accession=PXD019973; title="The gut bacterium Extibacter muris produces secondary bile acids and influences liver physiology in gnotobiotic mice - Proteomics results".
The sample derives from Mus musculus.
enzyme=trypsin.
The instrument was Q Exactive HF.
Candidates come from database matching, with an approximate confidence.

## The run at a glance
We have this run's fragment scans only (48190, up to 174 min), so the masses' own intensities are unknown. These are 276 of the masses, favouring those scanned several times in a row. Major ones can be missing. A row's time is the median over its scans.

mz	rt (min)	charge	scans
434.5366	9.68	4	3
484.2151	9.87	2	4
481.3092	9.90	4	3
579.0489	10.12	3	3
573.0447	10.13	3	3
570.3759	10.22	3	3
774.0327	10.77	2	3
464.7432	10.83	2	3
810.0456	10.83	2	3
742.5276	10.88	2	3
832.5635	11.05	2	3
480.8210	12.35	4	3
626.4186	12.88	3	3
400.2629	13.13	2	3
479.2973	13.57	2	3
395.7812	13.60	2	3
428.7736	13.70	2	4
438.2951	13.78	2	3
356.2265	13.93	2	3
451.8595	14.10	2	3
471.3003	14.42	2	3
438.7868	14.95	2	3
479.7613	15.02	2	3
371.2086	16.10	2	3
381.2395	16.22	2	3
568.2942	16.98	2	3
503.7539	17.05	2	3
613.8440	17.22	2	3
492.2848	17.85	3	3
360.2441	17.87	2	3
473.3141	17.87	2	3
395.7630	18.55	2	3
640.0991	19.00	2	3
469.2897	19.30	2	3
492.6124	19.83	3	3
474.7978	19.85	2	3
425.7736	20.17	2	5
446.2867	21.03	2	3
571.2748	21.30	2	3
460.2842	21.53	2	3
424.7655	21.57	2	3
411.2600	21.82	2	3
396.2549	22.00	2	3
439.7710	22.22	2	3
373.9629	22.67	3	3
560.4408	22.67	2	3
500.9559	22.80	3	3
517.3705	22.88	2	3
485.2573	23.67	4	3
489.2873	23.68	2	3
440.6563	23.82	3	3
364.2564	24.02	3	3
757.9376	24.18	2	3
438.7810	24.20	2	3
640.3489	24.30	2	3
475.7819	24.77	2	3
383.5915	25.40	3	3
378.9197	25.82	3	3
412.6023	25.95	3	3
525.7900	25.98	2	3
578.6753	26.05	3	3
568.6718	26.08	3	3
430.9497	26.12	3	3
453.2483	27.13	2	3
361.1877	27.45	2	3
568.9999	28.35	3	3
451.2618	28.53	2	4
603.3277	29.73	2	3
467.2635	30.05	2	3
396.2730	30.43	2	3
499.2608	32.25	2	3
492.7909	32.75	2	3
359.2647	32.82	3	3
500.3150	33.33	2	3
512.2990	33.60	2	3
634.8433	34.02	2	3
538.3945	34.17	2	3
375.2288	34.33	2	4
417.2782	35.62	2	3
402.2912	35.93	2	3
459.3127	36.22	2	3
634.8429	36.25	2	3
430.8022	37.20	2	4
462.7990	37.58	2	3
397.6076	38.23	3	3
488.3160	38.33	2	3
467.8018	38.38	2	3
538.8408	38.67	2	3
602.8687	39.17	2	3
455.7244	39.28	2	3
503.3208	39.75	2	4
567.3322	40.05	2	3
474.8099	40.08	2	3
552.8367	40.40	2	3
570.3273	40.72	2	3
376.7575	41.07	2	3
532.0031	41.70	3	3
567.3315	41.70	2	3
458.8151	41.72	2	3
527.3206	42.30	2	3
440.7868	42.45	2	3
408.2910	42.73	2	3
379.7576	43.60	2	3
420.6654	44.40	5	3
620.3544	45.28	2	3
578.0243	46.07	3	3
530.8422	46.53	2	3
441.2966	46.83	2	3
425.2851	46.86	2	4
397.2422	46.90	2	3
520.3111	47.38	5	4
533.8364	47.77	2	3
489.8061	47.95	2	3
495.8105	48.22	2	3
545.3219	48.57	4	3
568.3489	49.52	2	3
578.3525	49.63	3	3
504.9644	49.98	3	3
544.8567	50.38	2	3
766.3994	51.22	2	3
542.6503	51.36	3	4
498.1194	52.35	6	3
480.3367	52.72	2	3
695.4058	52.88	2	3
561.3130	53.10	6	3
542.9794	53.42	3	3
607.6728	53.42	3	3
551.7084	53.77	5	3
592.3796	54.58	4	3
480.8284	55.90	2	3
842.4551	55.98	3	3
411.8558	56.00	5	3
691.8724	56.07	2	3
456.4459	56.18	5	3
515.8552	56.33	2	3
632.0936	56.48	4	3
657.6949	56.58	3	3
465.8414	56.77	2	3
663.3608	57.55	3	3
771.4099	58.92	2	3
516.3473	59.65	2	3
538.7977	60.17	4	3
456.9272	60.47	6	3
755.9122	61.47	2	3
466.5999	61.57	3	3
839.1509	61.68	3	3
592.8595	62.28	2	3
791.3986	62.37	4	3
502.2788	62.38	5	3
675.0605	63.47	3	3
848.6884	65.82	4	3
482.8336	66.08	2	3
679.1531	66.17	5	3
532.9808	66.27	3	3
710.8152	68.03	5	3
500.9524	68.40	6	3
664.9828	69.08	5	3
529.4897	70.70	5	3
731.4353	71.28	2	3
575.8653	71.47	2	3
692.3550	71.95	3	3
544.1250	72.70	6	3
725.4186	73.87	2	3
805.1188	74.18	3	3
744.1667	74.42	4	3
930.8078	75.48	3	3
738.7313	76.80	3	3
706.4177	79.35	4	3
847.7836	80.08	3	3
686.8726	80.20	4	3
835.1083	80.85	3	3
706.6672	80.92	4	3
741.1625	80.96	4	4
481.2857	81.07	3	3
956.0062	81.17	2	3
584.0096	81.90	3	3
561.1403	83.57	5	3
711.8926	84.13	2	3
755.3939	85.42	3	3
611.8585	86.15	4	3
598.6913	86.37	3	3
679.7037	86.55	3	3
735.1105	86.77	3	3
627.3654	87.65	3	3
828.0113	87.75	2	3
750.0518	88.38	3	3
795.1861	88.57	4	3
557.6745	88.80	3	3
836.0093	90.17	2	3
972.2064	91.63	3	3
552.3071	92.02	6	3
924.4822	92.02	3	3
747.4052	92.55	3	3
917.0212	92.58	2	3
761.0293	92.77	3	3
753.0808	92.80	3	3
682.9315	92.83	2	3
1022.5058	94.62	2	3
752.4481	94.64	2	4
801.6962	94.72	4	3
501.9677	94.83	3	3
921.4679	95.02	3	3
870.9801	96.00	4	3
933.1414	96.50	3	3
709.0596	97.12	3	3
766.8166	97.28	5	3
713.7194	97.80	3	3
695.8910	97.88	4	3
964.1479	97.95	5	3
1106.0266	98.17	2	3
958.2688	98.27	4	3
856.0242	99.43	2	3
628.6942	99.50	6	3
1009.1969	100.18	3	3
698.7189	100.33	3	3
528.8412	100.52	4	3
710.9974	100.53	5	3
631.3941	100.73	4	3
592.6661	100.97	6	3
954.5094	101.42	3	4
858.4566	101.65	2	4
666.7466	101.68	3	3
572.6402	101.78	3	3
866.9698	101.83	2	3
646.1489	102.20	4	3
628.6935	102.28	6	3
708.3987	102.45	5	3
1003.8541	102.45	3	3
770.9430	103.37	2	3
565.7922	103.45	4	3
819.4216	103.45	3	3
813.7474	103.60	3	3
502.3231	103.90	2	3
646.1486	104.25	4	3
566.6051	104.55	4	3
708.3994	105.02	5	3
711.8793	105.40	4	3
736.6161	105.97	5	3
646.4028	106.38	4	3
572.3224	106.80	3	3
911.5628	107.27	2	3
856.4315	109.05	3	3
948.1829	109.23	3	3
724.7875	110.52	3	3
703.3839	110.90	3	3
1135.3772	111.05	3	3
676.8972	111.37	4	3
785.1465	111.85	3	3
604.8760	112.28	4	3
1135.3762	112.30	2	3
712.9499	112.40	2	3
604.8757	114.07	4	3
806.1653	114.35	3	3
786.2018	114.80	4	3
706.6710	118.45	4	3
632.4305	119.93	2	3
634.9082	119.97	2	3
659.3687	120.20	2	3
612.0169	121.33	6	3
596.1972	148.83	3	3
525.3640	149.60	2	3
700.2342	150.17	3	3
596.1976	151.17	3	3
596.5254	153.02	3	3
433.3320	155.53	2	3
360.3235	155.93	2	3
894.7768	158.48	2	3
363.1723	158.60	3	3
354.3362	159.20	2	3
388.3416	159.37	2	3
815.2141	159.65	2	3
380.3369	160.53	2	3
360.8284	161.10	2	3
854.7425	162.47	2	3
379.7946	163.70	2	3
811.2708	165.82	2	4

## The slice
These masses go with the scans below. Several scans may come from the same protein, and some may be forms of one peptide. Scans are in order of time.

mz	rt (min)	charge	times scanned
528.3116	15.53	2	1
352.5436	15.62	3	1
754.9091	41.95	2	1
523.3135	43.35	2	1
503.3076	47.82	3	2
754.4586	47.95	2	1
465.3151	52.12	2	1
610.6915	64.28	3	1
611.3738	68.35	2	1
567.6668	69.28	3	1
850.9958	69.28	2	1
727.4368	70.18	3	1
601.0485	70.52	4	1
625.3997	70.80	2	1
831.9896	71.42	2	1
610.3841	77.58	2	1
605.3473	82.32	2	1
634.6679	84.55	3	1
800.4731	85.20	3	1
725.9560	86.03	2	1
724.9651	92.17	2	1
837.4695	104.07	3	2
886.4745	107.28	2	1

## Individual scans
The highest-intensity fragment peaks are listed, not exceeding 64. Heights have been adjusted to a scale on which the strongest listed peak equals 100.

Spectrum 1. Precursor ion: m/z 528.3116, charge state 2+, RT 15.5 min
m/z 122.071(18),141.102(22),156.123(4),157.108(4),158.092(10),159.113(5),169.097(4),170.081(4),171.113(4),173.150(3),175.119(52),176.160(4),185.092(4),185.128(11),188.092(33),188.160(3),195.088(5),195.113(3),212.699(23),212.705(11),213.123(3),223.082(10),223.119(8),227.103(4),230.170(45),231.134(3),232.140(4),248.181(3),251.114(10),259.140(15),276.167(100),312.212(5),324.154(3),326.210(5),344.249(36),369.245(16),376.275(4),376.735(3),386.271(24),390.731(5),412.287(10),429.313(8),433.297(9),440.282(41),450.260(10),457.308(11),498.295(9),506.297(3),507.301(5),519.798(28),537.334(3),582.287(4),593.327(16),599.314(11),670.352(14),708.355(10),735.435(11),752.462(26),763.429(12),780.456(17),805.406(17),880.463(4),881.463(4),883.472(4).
Ion assignments: 175.119 y1 +R | 276.167 y2 +T | 599.314 y5 +PPE | 670.352 y6 +A | 386.271 b1 +(tmt)-R | 457.308 b2 +A | 326.210 b4++ +PP | 780.456 b5 +E | 390.731 b5++ | 157.108 y1-H2O | 158.092 y1-NH3 | 259.140 y2-NH3 | 582.287 y5-NH3 | 440.282 b2-NH3 | 537.334 b3-NH3 | 763.429 b5-NH3 | 429.313 a2 | 752.462 a5 | 519.798 prec-NH3++ | 141.102 internal AP-CO | 169.097 internal AP | 195.113 internal PP | 227.103 internal PE | 324.154 internal PPE | 230.170 intact tag
Likeliest peptide: (tmt)-RAPPETR
ID confidence: near certain, 98%
From: Thiosulfate sulfurtransferase (Tst, P52196)

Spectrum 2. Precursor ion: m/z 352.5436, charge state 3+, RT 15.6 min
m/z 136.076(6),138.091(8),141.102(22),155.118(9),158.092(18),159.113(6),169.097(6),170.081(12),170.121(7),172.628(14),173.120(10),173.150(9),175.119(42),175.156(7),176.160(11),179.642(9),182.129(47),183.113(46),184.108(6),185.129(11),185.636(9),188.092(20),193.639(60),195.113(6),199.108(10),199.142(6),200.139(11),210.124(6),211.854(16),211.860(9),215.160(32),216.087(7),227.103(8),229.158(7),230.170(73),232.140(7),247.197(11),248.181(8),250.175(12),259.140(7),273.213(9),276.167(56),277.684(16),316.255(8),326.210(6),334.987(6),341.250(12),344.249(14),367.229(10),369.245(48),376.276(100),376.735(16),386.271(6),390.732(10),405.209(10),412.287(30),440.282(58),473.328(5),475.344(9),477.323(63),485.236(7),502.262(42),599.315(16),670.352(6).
The same neutral mass as scan 1, at another charge and at about the same time. Shared peaks include scan 1's b1, b4++, b5++, y1, y2, y5 and y6.
Ion assignments: 175.119 y1 +R | 276.167 y2 +T | 405.209 y3 +E | 502.262 y4 +P | 599.315 y5 +P | 670.352 y6 +A | 386.271 b1 +(tmt)-R | 193.639 b1++ | 229.158 b2++ +A | 277.684 b3++ +P | 326.210 b4++ +P | 390.732 b5++ +E | 158.092 y1-NH3 | 259.140 y2-NH3 | 485.236 y4-NH3 | 440.282 b2-NH3 | 230.170 intact tag
Likeliest peptide: (tmt)-RAPPETR
ID confidence: near certain, 99%
From: Thiosulfate sulfurtransferase (Tst, P52196)

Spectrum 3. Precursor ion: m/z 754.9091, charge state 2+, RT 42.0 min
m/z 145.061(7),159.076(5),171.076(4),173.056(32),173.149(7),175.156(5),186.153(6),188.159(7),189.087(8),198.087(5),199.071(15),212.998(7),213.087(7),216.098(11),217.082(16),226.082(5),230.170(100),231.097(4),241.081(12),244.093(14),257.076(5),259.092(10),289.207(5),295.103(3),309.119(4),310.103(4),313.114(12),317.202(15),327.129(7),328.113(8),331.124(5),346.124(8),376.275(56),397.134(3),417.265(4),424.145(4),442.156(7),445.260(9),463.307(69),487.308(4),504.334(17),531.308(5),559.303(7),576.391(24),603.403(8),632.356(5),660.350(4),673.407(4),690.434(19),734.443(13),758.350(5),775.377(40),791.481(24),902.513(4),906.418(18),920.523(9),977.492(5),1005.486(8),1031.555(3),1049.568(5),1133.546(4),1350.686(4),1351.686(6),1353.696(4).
Ion assignments: 376.275 y1 +K(tmt) | 504.334 y2 +Q | 603.403 y3 +V | 734.443 y4 +M | 317.202 b1 +(tmt)-S | 445.260 b2 +Q | 559.303 b3 +N | 660.350 b4 +T | 775.377 b5 +D | 906.418 b6 +M | 1005.486 b7 +V | 1133.546 b8 +Q | 487.308 y2-NH3 | 758.350 b5-NH3 | 289.207 a1 | 417.265 a2 | 531.308 a3 | 632.356 a4 | 977.492 a7 | 313.114 internal NTD-H2O | 331.124 internal NTD | 230.170 intact tag
Likeliest peptide: (tmt)-SQNTDMVQK(tmt)
ID confidence: near certain, 99%
From: Clathrin interactor 1 (Clint1, Q99KN9)

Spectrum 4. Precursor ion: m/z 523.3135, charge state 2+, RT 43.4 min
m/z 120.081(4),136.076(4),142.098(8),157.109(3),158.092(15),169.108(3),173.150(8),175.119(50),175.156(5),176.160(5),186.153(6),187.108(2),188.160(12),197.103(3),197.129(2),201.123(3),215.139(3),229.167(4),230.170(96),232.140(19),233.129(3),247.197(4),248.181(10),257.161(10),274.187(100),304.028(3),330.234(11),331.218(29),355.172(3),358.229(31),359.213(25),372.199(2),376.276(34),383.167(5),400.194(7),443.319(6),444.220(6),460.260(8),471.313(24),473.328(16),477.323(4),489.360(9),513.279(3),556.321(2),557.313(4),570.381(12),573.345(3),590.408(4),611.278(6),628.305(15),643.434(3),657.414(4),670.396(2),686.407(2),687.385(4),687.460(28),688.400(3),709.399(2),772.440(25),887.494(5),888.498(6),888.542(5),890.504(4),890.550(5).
Ion assignments: 175.119 y1 +R | 274.187 y2 +V | 688.400 y6 | 358.229 b1 +(tmt)-Q | 471.313 b2 +L | 570.381 b3 +V | 657.414 b4 +S | 772.440 b5 +D | 157.109 y1-H2O | 158.092 y1-NH3 | 257.161 y2-NH3 | 330.234 a1 | 443.319 a2 | 230.170 intact tag
Likeliest peptide: (tmt)-QLVSDVR
ID confidence: near certain, 98%
From: Asialoglycoprotein receptor 1 (Asgr1, P34927)

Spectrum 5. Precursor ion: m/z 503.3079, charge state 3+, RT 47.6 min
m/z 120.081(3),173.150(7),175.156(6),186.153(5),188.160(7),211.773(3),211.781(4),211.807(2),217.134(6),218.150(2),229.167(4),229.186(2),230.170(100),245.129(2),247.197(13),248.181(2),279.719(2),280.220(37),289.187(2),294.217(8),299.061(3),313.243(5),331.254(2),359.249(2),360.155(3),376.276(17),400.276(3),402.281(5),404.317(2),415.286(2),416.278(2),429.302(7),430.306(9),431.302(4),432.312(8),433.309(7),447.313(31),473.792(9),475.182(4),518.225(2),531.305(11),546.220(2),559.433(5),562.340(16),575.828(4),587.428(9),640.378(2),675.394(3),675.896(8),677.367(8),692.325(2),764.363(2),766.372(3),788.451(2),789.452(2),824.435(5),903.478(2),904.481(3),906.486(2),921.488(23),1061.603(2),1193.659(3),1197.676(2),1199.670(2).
Ion assignments: 376.276 y1 +K(tmt) | 447.313 y2 +A | 562.340 y3 +D | 677.367 y4 +D | 824.435 y5 +F | 921.488 y6 +P | 587.428 b1 +(tmt)-K(tmt) | 294.217 b1++ | 416.278 b3++ +PF | 473.792 b4++ +D | 1061.603 b5 +D | 531.305 b5++ | 359.249 y1-NH3 | 429.302 y2-H2O | 903.478 y6-H2O | 559.433 a1 | 360.155 internal PFD | 475.182 internal PFDD | 546.220 internal PFDDA | 120.081 Imm-F | 230.170 intact tag
Likeliest peptide: (tmt)-K(tmt)PFDDAK(tmt)
ID confidence: near certain, 99%
From: Glutathione S-transferase A3 (Gsta3, P30115)

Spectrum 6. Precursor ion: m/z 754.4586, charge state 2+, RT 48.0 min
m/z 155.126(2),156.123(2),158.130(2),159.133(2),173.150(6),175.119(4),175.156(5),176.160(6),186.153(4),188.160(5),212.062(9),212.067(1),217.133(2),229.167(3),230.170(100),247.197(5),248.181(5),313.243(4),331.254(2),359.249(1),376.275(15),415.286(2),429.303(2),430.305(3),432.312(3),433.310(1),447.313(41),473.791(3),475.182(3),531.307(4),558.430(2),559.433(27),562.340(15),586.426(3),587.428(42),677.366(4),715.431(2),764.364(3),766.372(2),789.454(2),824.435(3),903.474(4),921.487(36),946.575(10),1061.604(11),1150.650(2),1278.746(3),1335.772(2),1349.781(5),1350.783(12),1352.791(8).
Same neutral mass as scan 5, in a different charge state and at about the same time. The peaks in common include that scan's b5, b5++, y1, y2, y3, y4, y5 and y6.
Ion assignments: 376.275 y1 +K(tmt) | 447.313 y2 +A | 562.340 y3 +D | 677.366 y4 +D | 824.435 y5 +F | 921.487 y6 +P | 587.428 b1 +(tmt)-K(tmt) | 946.575 b4 +PFD | 473.791 b4++ | 1061.604 b5 +D | 531.307 b5++ | 359.249 y1-NH3 | 429.303 y2-H2O | 903.474 y6-H2O | 559.433 a1 | 475.182 internal PFDD | 230.170 intact tag
Likeliest peptide: (tmt)-K(tmt)PFDDAK(tmt)
ID confidence: near certain, 99%
From: Glutathione S-transferase A3 (Gsta3, P30115)

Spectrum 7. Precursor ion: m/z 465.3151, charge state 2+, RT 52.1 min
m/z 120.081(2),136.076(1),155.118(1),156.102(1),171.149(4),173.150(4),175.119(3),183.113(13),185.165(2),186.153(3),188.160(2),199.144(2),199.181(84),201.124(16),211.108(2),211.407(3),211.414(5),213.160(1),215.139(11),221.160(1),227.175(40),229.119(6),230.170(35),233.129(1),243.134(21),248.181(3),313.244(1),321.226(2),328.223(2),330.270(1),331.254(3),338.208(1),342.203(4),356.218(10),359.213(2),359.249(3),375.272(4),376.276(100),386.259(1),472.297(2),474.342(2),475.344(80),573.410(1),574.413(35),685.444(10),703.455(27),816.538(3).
Ion assignments: -
Likeliest peptide: none found

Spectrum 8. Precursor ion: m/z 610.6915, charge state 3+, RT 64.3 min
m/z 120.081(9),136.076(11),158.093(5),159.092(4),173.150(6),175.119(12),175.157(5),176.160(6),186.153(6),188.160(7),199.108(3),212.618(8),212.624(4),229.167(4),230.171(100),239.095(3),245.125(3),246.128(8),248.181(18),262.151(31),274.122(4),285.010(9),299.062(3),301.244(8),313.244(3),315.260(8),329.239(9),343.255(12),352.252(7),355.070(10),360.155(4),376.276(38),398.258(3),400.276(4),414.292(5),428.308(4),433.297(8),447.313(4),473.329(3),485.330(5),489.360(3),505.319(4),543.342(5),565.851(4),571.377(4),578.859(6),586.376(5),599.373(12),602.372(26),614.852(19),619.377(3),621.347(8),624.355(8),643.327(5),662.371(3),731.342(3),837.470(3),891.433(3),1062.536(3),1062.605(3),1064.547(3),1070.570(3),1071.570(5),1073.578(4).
Ion assignments: 376.276 y1 +K(tmt) | 505.319 y2 +E | 602.372 y3 +P | 343.255 b1 +(tmt)-L | 643.327 b3 +YD(na) | 614.852 b6++ +K(tmt)ID | 315.260 a1 | 586.376 internal K(tmt)ID | 136.076 Imm-Y | 230.171 intact tag
Likeliest peptide: (tmt)-LYDK(tmt)IDPEK(tmt) with a sodium ion in place of a proton (+21.982 Da); the site is not settled
ID confidence: very likely, 90%
From: Acyl carrier protein, mitochondrial (Ndufab1, Q9CR21)

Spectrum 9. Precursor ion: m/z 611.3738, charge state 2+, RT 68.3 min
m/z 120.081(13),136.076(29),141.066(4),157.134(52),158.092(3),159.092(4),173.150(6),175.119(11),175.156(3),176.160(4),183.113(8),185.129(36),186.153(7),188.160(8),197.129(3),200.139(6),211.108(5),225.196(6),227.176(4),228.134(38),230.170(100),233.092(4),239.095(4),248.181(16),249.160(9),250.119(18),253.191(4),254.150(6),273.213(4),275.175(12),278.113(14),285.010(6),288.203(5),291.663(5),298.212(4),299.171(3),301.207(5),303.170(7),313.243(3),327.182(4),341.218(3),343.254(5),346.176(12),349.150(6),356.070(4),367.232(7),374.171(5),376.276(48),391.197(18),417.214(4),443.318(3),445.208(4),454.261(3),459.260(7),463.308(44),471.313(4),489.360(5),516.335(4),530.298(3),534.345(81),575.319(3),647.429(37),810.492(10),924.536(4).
Ion assignments: 376.276 y1 +K(tmt) | 463.308 y2 +S | 534.345 y3 +A | 647.429 y4 +I | 810.492 y5 +Y | 924.536 y6 +N | 185.129 b2 +AI | 298.212 b3 +L | 575.319 b5 +NY | 516.335 y3-H2O | 454.261 y6-NH3++ | 157.134 a2 | 200.139 internal LN-CO | 227.176 internal IL | 228.134 internal LN | 250.119 internal NY-CO | 278.113 internal NY | 341.218 internal ILN | 391.197 internal LNY | 136.076 Imm-Y | 230.170 intact tag
Likeliest peptide: AILNYIASK(tmt)
ID confidence: near certain, 99%
From: Glutathione S-transferase A3 (Gsta3, P30115)

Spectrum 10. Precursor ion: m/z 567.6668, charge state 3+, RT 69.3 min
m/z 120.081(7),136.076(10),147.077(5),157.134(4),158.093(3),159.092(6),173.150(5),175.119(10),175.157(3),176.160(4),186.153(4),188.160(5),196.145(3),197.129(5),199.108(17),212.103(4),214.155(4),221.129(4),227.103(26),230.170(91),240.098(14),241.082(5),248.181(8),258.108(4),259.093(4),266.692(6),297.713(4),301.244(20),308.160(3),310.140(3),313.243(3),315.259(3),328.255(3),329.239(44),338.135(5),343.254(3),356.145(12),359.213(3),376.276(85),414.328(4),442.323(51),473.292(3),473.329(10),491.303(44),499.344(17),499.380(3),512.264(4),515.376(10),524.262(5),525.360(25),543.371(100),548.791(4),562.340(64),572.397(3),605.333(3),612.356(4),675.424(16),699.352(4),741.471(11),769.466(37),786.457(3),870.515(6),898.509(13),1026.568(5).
Ion assignments: 376.276 y1 +K(tmt) | 491.303 y2 +D | 562.340 y3 +A | 675.424 y4 +L | 329.239 b1 +(tmt)-V | 442.323 b2 +L | 543.371 b3 +T | 769.466 b5 +PE | 898.509 b6 +E | 1026.568 b7 +Q | 473.292 y2-H2O | 786.457 y5-NH3 | 525.360 b3-H2O | 301.244 a1 | 414.328 a2 | 515.376 a3 | 741.471 a5 | 870.515 a6 | 199.108 internal TP | 227.103 internal PE | 240.098 internal EQ-H2O | 241.082 internal EE-H2O | 258.108 internal EQ | 259.093 internal EE | 338.135 internal PEE-H2O | 356.145 internal PEE | 230.170 intact tag
Likeliest peptide: (tmt)-VLTPEEQLADK(tmt)
ID confidence: near certain, 99%
From: Eukaryotic translation initiation factor 3 subunit J-A (Eif3j1, Q3UGC7) (or a close relative)

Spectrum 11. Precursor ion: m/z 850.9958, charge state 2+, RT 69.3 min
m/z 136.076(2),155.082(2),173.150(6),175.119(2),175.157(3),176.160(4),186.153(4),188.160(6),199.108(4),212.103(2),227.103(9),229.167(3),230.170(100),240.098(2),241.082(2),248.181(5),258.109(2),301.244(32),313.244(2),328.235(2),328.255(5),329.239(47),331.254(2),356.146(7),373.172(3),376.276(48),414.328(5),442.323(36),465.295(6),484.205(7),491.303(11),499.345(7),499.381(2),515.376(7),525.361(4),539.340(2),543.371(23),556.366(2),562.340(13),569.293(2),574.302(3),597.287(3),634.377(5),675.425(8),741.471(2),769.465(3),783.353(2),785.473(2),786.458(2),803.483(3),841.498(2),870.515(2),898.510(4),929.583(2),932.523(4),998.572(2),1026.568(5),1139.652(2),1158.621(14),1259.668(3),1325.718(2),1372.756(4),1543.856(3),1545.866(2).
Same neutral mass as scan 10, at another charge and at about the same time. The peaks in common include scan 10's b3, b5, b6, b7, y1, y2, y3 and y4.
Ion assignments: 376.276 y1 +K(tmt) | 491.303 y2 +D | 562.340 y3 +A | 675.425 y4 +L | 803.483 y5 +Q | 932.523 y6 +E | 1158.621 y8 +PE | 1259.668 y9 +T | 1372.756 y10 +L | 329.239 b1 +(tmt)-V | 442.323 b2 +L | 543.371 b3 +T | 769.465 b5 +PE | 898.510 b6 +E | 1026.568 b7 +Q | 1139.652 b8 +L | 1325.718 b10 +AD | 785.473 y5-H2O | 786.458 y5-NH3 | 525.361 b3-H2O | 301.244 a1 | 414.328 a2 | 515.376 a3 | 741.471 a5 | 870.515 a6 | 998.572 a7 | 199.108 internal TP | 227.103 internal PE | 240.098 internal EQ-H2O | 258.109 internal EQ | 356.146 internal PEE | 484.205 internal PEEQ | 597.287 internal PEEQL | 230.170 intact tag
Likeliest peptide: (tmt)-VLTPEEQLADK(tmt)
ID confidence: near certain, 99%
From: Eukaryotic translation initiation factor 3 subunit J-A (Eif3j1, Q3UGC7) (or a close relative)

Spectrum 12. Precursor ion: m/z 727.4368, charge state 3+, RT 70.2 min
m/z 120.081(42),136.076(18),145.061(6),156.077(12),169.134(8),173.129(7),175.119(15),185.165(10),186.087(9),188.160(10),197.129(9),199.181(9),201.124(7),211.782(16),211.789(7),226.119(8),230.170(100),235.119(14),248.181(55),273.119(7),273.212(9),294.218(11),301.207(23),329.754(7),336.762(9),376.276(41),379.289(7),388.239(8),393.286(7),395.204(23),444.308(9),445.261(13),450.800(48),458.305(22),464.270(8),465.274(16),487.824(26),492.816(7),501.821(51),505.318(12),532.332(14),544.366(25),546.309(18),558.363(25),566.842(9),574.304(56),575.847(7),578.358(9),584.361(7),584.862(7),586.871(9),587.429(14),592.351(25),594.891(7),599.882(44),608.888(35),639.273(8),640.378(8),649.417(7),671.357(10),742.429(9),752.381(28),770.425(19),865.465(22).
Ion assignments: 376.276 y1 +K(tmt) | 505.318 y2 +E | 592.351 y3 +S | 752.381 y4 +C(cam) | 865.465 y5 +L | 587.429 b1 +(tmt)-K(tmt) | 294.218 b1++ | 458.305 b4++ +ITN | 501.821 b5++ +S | 558.363 b6++ +L | 608.888 b7++ +T | 492.816 b5-H2O++ | 599.882 b7-H2O++ | 649.417 b8-H2O++ | 230.170 intact tag
Likeliest peptide: (tmt)-K(tmt)ITNSLTVLC(cam)SEK(tmt)
ID confidence: near certain, 99%
From: Eukaryotic translation initiation factor 3 subunit J-A (Eif3j1, Q3UGC7) (or a close relative)

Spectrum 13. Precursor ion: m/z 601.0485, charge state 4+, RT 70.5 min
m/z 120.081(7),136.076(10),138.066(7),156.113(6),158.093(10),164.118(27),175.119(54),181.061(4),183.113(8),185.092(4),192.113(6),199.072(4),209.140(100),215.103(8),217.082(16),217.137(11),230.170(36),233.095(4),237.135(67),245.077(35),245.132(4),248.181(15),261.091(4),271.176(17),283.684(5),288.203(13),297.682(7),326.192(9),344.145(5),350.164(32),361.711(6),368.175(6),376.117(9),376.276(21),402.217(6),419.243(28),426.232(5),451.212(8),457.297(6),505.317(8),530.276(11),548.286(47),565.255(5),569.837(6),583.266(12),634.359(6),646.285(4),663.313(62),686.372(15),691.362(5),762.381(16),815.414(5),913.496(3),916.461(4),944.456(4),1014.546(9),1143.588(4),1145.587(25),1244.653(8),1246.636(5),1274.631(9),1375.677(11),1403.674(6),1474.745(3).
Ion assignments: -
Likeliest peptide: none found

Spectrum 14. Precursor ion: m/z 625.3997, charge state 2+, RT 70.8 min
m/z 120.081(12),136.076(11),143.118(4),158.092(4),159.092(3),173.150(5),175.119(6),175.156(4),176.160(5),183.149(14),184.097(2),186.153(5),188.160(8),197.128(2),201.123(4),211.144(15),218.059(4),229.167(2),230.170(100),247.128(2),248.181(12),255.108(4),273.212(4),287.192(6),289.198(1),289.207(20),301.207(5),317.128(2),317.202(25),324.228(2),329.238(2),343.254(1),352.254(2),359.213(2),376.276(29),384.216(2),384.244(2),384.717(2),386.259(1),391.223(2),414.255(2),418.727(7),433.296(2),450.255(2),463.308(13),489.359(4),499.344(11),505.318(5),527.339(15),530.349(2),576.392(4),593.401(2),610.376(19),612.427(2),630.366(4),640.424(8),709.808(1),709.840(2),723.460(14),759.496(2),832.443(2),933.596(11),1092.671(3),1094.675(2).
Ion assignments: 376.276 y1 +K(tmt) | 463.308 y2 +S | 610.376 y3 +F | 723.460 y4 +I | 933.596 y6 +PI | 317.202 b1 +(tmt)-S | 414.255 b2 +P | 527.339 b3 +I | 640.424 b4 +I | 289.207 a1 | 386.259 a2 | 499.344 a3 | 612.427 a4 | 324.228 internal PII | 120.081 Imm-F | 230.170 intact tag
Likeliest peptide: (tmt)-SPIIFSK(tmt)
ID confidence: near certain, 99%
From: Oxaloacetate tautomerase Fahd2a, mitochondrial (Fahd2a, Q3TC72)

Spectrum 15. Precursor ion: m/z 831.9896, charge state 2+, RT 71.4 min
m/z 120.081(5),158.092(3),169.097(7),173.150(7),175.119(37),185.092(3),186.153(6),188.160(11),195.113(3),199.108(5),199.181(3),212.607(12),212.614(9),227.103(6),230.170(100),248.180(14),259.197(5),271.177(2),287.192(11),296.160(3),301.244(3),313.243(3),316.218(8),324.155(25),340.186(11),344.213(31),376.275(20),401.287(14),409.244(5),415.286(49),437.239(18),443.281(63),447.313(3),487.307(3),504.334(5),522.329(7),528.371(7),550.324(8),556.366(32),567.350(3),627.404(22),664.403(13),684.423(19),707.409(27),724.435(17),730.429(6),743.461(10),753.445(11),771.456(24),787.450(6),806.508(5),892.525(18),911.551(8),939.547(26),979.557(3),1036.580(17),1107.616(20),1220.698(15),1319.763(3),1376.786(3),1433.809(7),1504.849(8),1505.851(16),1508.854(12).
Ion assignments: 175.119 y1 +R | 401.287 y3 +LI | 724.435 y6 +PPE | 892.525 y8 +PA | 979.557 y9 +S | 1107.616 y11 +AG | 1220.698 y12 +I | 1319.763 y13 +V | 1376.786 y14 +G | 287.192 b1 +(tmt)-G | 344.213 b2 +G | 443.281 b3 +V | 556.366 b4 +I | 627.404 b5 +A | 684.423 b6 +G | 771.456 b7 +S | 939.547 b9 +PA | 158.092 y1-NH3 | 271.177 y2-NH3 | 707.409 y6-NH3 | 753.445 b7-H2O | 259.197 a1 | 316.218 a2 | 415.286 a3 | 528.371 a4 | 743.461 a7 | 911.551 a9 | 169.097 internal PA | 185.092 internal SP | 195.113 internal PP | 199.108 internal PE-CO | 227.103 internal PE | 324.155 internal PPE | 340.186 internal PEL | 437.239 internal PPEL | 550.324 internal PPELI | 230.170 intact tag
Likeliest peptide: (tmt)-GGVIAGSPAPPELIR
ID confidence: near certain, 99%
From: Medium-chain acyl-CoA ligase ACSF2, mitochondrial (Acsf2, Q8VCW8)

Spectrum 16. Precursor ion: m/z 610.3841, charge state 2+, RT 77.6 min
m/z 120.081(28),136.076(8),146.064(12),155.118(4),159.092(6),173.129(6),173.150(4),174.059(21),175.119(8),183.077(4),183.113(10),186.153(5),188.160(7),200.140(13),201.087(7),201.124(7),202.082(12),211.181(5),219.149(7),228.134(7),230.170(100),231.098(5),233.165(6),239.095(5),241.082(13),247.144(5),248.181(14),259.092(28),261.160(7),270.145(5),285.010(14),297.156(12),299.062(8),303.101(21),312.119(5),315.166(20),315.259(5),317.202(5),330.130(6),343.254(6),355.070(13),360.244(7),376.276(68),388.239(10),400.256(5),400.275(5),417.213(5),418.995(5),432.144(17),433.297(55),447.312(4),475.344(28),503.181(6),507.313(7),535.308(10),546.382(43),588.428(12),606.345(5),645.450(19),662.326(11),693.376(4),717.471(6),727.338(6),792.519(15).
Ion assignments: 376.276 y1 +K(tmt) | 433.297 y2 +G | 546.382 y3 +I | 645.450 y4 +V | 792.519 y5 +F | 201.124 b2 +LS | 315.166 b3 +N | 183.113 b2-H2O | 297.156 b3-H2O | 173.129 a2 | 120.081 Imm-F | 230.170 intact tag
Likeliest peptide: LSNIFVIGK(tmt)
ID confidence: near certain, 99%
From: Small ribosomal subunit protein eS4 (Rps4x, P62702)

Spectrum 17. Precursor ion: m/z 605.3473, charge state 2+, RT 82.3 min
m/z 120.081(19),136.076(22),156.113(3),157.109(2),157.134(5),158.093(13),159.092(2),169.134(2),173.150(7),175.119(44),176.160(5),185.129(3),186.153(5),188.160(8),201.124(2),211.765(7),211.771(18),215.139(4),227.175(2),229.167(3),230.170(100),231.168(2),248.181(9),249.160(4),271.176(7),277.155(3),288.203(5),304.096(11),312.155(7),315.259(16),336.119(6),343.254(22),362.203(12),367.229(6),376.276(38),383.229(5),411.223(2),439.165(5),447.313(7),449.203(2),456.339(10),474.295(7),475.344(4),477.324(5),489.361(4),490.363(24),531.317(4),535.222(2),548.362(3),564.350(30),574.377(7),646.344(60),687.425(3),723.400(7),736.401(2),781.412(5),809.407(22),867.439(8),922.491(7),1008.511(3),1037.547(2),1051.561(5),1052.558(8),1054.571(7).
Ion assignments: 175.119 y1 +R | 288.203 y2 +L | 564.350 y4 +YL | 736.401 y6 +GD | 867.439 y7 +M | 343.254 b1 +(tmt)-L | 474.295 b2 +M | 531.317 b3 +G | 646.344 b4 +D | 809.407 b5 +Y | 922.491 b6 +L | 157.109 y1-H2O | 158.093 y1-NH3 | 271.176 y2-NH3 | 315.259 a1 | 781.412 a5 | 304.096 internal MGD | 336.119 internal GDY | 449.203 internal GDYL | 136.076 Imm-Y | 230.170 intact tag
Likeliest peptide: (tmt)-LMGDYLLR
ID confidence: near certain, 99%
From: Protein ZNRD2 (Znrd2, P56873)

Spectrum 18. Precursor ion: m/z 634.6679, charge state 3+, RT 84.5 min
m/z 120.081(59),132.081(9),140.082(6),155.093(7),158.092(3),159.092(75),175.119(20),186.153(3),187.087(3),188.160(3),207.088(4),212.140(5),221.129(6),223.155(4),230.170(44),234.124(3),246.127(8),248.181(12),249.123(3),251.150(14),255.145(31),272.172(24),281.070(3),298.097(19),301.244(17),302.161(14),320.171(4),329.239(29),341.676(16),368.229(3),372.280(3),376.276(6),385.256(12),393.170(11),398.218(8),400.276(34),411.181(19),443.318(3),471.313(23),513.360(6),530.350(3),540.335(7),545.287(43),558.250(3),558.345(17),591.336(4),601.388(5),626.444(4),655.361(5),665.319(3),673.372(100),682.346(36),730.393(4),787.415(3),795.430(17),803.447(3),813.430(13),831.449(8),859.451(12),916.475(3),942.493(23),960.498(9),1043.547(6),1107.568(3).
Ion assignments: 175.119 y1 +R | 272.172 y2 +P | 385.256 y3 +L | 545.287 y4 +C(cam) | 682.346 y5 +H | 341.676 y5++ | 795.430 y6 +L | 398.218 y6++ | 942.493 y7 +F | 1043.547 y8 +T | 329.239 b1 +(tmt)-V | 400.276 b2 +A | 471.313 b3 +A | 558.345 b4 +S | 673.372 b5 +D | 859.451 b6 +W | 960.498 b7 +T | 1107.568 b8 +F | 158.092 y1-NH3 | 255.145 y2-NH3 | 368.229 y3-NH3 | 665.319 y5-NH3 | 540.335 b4-H2O | 655.361 b5-H2O | 301.244 a1 | 372.280 a2 | 443.318 a3 | 530.350 a4 | 221.129 internal TF-CO | 223.155 internal LH-CO | 249.123 internal TF | 251.150 internal LH | 298.097 internal HC(cam) | 411.181 internal LHC(cam) | 558.250 internal FLHC(cam) | 120.081 Imm-F | 159.092 Imm-W | 230.170 intact tag
Likeliest peptide: (tmt)-VAASDWTFLHC(cam)LPR
ID confidence: near certain, 99%
From: Ornithine transcarbamylase, mitochondrial (Otc, P11725)

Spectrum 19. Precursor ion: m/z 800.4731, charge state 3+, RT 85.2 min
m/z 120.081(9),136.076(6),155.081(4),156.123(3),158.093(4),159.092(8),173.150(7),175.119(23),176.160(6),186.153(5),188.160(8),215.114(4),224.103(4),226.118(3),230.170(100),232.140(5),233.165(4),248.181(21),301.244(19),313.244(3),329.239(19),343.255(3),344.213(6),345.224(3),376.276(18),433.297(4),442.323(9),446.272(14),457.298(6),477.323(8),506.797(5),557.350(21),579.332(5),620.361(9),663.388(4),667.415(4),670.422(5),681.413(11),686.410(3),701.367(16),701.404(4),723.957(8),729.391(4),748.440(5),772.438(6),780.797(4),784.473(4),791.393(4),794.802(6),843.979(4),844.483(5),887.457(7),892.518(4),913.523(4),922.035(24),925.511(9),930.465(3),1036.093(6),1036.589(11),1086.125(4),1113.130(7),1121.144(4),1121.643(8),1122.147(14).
Ion assignments: -
Likeliest peptide: not identified

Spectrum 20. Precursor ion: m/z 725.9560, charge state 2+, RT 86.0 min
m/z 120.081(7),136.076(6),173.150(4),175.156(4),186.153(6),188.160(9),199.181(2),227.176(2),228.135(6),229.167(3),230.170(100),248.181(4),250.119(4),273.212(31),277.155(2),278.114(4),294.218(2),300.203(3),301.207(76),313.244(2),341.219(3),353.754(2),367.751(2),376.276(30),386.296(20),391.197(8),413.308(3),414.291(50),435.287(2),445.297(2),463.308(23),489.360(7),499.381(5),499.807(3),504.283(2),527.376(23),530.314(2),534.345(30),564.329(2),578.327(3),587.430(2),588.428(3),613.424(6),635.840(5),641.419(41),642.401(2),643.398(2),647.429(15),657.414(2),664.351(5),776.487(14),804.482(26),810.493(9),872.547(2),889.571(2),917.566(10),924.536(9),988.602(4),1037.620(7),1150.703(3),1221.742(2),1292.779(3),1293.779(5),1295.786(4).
Relative to scan 9, this peptide measures about 229.16 Da heavier. The peaks in common include that scan's y1, y2, y3, y4, y5 and y6. Shifted by that mass: that scan's b2 to 414.291, b3 to 527.376, b5 to 804.482.
Ion assignments: 376.276 y1 +K(tmt) | 463.308 y2 +S | 534.345 y3 +A | 647.429 y4 +I | 810.493 y5 +Y | 924.536 y6 +N | 1037.620 y7 +L | 1150.703 y8 +I | 301.207 b1 +(tmt)-A | 414.291 b2 +I | 527.376 b3 +L | 641.419 b4 +N | 804.482 b5 +Y | 917.566 b6 +I | 988.602 b7 +A | 445.297 y2-H2O | 273.212 a1 | 386.296 a2 | 499.381 a3 | 613.424 a4 | 776.487 a5 | 889.571 a6 | 199.181 internal IL-CO | 227.176 internal IL | 228.135 internal LN | 250.119 internal NY-CO | 277.155 internal YI | 278.114 internal NY | 341.219 internal ILN | 391.197 internal LNY | 504.283 internal ILNY | 136.076 Imm-Y | 230.170 intact tag
Likeliest peptide: (tmt)-AILNYIASK(tmt)
ID confidence: near certain, 99%
From: Glutathione S-transferase A3 (Gsta3, P30115)

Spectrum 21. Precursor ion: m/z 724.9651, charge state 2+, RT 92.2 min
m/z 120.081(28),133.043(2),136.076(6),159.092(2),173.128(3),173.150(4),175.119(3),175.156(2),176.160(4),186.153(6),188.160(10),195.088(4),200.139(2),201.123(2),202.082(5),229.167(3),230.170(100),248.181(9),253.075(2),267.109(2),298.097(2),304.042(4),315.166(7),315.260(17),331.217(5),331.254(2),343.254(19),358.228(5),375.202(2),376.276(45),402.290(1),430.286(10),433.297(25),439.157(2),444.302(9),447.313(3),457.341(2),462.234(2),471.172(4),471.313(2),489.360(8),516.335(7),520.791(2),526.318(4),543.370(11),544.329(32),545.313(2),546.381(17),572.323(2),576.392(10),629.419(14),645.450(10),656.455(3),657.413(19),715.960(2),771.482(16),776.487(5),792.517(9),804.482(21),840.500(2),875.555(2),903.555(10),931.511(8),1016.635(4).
Relative to scan 16, the neutral mass is about 229.16 Da heavier. The peaks in common include scan 16's y1, y2, y3, y4 and y5. Moved by the same mass: scan 16's b2 to 430.286, b3 to 544.329.
Ion assignments: 376.276 y1 +K(tmt) | 433.297 y2 +G | 546.381 y3 +I | 645.450 y4 +V | 792.517 y5 +F | 343.254 b1 +(tmt)-L | 430.286 b2 +S | 544.329 b3 +N | 657.413 b4 +I | 804.482 b5 +F | 903.555 b6 +V | 1016.635 b7 +I | 526.318 b3-H2O | 315.260 a1 | 402.290 a2 | 516.335 a3 | 629.419 a4 | 776.487 a5 | 875.555 a6 | 715.960 prec-H2O++ | 202.082 internal SN | 315.166 internal SNI | 375.202 internal NIF | 462.234 internal SNIF | 120.081 Imm-F | 230.170 intact tag
Likeliest peptide: (tmt)-LSNIFVIGK(tmt)
ID confidence: near certain, 99%
From: Small ribosomal subunit protein eS4 (Rps4x, P62702)

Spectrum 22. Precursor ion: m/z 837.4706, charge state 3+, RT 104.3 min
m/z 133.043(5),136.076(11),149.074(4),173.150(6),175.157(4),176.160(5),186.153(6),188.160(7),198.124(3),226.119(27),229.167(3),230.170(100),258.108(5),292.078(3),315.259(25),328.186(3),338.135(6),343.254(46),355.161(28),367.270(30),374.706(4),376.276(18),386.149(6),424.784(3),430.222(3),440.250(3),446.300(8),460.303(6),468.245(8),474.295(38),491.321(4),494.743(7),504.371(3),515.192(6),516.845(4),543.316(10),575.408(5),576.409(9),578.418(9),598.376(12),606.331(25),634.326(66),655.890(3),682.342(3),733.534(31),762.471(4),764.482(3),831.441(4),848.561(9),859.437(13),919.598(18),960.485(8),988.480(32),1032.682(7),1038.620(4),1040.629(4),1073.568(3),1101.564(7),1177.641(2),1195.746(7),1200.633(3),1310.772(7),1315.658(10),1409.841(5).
Ion assignments: 376.276 y1 +K(tmt) | 733.534 y2 +K(tmt) | 367.270 y2++ | 848.561 y3 +D | 424.784 y3++ | 919.598 y4 +A | 460.303 y4++ | 1032.682 y5 +I | 516.845 y5++ | 1195.746 y6 +Y | 598.376 y6++ | 1310.772 y7 +D | 655.890 y7++ | 1409.841 y8 +V | 343.254 b1 +(tmt)-L | 474.295 b2 +M | 634.326 b3 +C(cam) | 859.437 b5 +PQ | 988.480 b6 +E | 1101.564 b7 +I | 1200.633 b8 +V | 1315.658 b9 +D | 315.259 a1 | 446.300 a2 | 606.331 a3 | 831.441 a5 | 960.485 a6 | 1073.568 a7 | 198.124 internal PQ-CO | 226.119 internal PQ | 258.108 internal QE | 292.078 internal MC(cam) | 328.186 internal IVD | 355.161 internal PQE | 386.149 internal C(cam)PQ | 468.245 internal PQEI | 515.192 internal C(cam)PQE | 682.342 internal PQEIVD | 133.043 Imm-C(cam) | 136.076 Imm-Y | 230.170 intact tag
Likeliest peptide: (tmt)-LMC(cam)PQEIVDYIADK(tmt)K(tmt)
ID confidence: near certain, 99%
From: Acyl carrier protein, mitochondrial (Ndufab1, Q9CR21)

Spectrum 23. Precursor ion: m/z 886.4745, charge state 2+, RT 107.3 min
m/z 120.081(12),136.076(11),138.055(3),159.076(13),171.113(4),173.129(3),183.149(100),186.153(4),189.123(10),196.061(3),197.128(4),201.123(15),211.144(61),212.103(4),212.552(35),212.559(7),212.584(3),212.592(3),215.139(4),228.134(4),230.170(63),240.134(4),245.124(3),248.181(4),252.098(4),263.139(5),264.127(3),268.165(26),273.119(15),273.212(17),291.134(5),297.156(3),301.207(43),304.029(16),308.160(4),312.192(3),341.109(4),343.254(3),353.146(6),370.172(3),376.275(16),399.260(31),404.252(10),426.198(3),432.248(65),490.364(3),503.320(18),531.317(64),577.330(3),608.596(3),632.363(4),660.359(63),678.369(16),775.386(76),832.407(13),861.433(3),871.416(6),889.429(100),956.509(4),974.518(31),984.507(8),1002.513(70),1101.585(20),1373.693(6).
Ion assignments: 189.123 y2 +GI | 399.260 y4 +PL | 301.207 b1 +(tmt)-A | 432.248 b2 +M | 531.317 b3 +V | 660.359 b4 +E | 775.386 b5 +N(deam) | 832.407 b6 +G | 889.429 b7 +G | 1002.513 b8 +L | 1101.585 b9 +V | 1373.693 b12 +TGN | 171.113 y2-H2O | 871.416 b7-H2O | 984.507 b8-H2O | 273.212 a1 | 404.252 a2 | 503.320 a3 | 632.363 a4 | 861.433 a7 | 974.518 a8 | 159.076 internal TG | 173.129 internal VT-CO | 183.149 internal PL-CO | 201.123 internal VT | 211.144 internal PL | 212.103 internal NP | 228.134 internal GGL | 268.165 internal PLG | 273.119 internal TGN | 370.172 internal TGNP | 230.170 intact tag
Likeliest peptide: (tmt)-AMVEN(deam)GGLVTGNPLGI
ID confidence: near certain, 99%
From: Very long-chain specific acyl-CoA dehydrogenase, mitochondrial (Acadvl, P50544)

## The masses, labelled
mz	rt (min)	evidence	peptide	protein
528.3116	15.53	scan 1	(tmt)-RAPPETR	Tst
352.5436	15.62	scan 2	(tmt)-RAPPETR	Tst
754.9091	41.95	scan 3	(tmt)-SQNTDMVQK(tmt)	Clint1
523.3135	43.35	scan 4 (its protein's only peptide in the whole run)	(tmt)-QLVSDVR	Asgr1 (rests on one peptide)
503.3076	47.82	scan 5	(tmt)-K(tmt)PFDDAK(tmt)	Gsta3
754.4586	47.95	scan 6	(tmt)-K(tmt)PFDDAK(tmt)	Gsta3
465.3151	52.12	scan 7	not assigned	-
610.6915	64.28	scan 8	(tmt)-LYDK(tmt)IDPEK(tmt), carrying a sodium ion in place of a proton (+21.982 Da) at an undetermined site	Ndufab1
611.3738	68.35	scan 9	AILNYIASK(tmt)	Gsta3
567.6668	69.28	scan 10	(tmt)-VLTPEEQLADK(tmt)	Eif3j1 (or a close relative)
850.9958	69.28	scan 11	(tmt)-VLTPEEQLADK(tmt)	Eif3j1 (or a close relative)
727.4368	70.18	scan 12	(tmt)-K(tmt)ITNSLTVLC(cam)SEK(tmt)	Eif3j1 (or a close relative)
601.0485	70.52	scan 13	not assigned	-
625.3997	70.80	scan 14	(tmt)-SPIIFSK(tmt)	Fahd2a
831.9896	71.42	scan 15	(tmt)-GGVIAGSPAPPELIR	Acsf2
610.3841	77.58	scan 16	LSNIFVIGK(tmt)	Rps4x
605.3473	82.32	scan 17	(tmt)-LMGDYLLR	Znrd2
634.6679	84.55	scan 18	(tmt)-VAASDWTFLHC(cam)LPR	Otc
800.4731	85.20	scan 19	not assigned	-
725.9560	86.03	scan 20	(tmt)-AILNYIASK(tmt)	Gsta3
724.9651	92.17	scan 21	(tmt)-LSNIFVIGK(tmt)	Rps4x
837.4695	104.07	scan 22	(tmt)-LMC(cam)PQEIVDYIADK(tmt)K(tmt)	Ndufab1
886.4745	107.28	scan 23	(tmt)-AMVEN(deam)GGLVTGNPLGI	Acadvl

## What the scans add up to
- Scans 5, 6, 9 and 20: 2 peptides of Glutathione S-transferase A3 (Gsta3, P30115). These scans cover residues 70-78 and 205-211 of its 221 residues.
- Scans 8 and 22: 2 peptides of Acyl carrier protein, mitochondrial (Ndufab1, Q9CR21). These scans cover residues 89-97 and 138-152 of its 156 residues.
- Scans 10, 11 and 12: 2 peptides of Eukaryotic translation initiation factor 3 subunit J-A (Eif3j1, Q3UGC7). These scans cover residues 110-120 and 201-213 of its 261 residues. Each could also come from a close relative.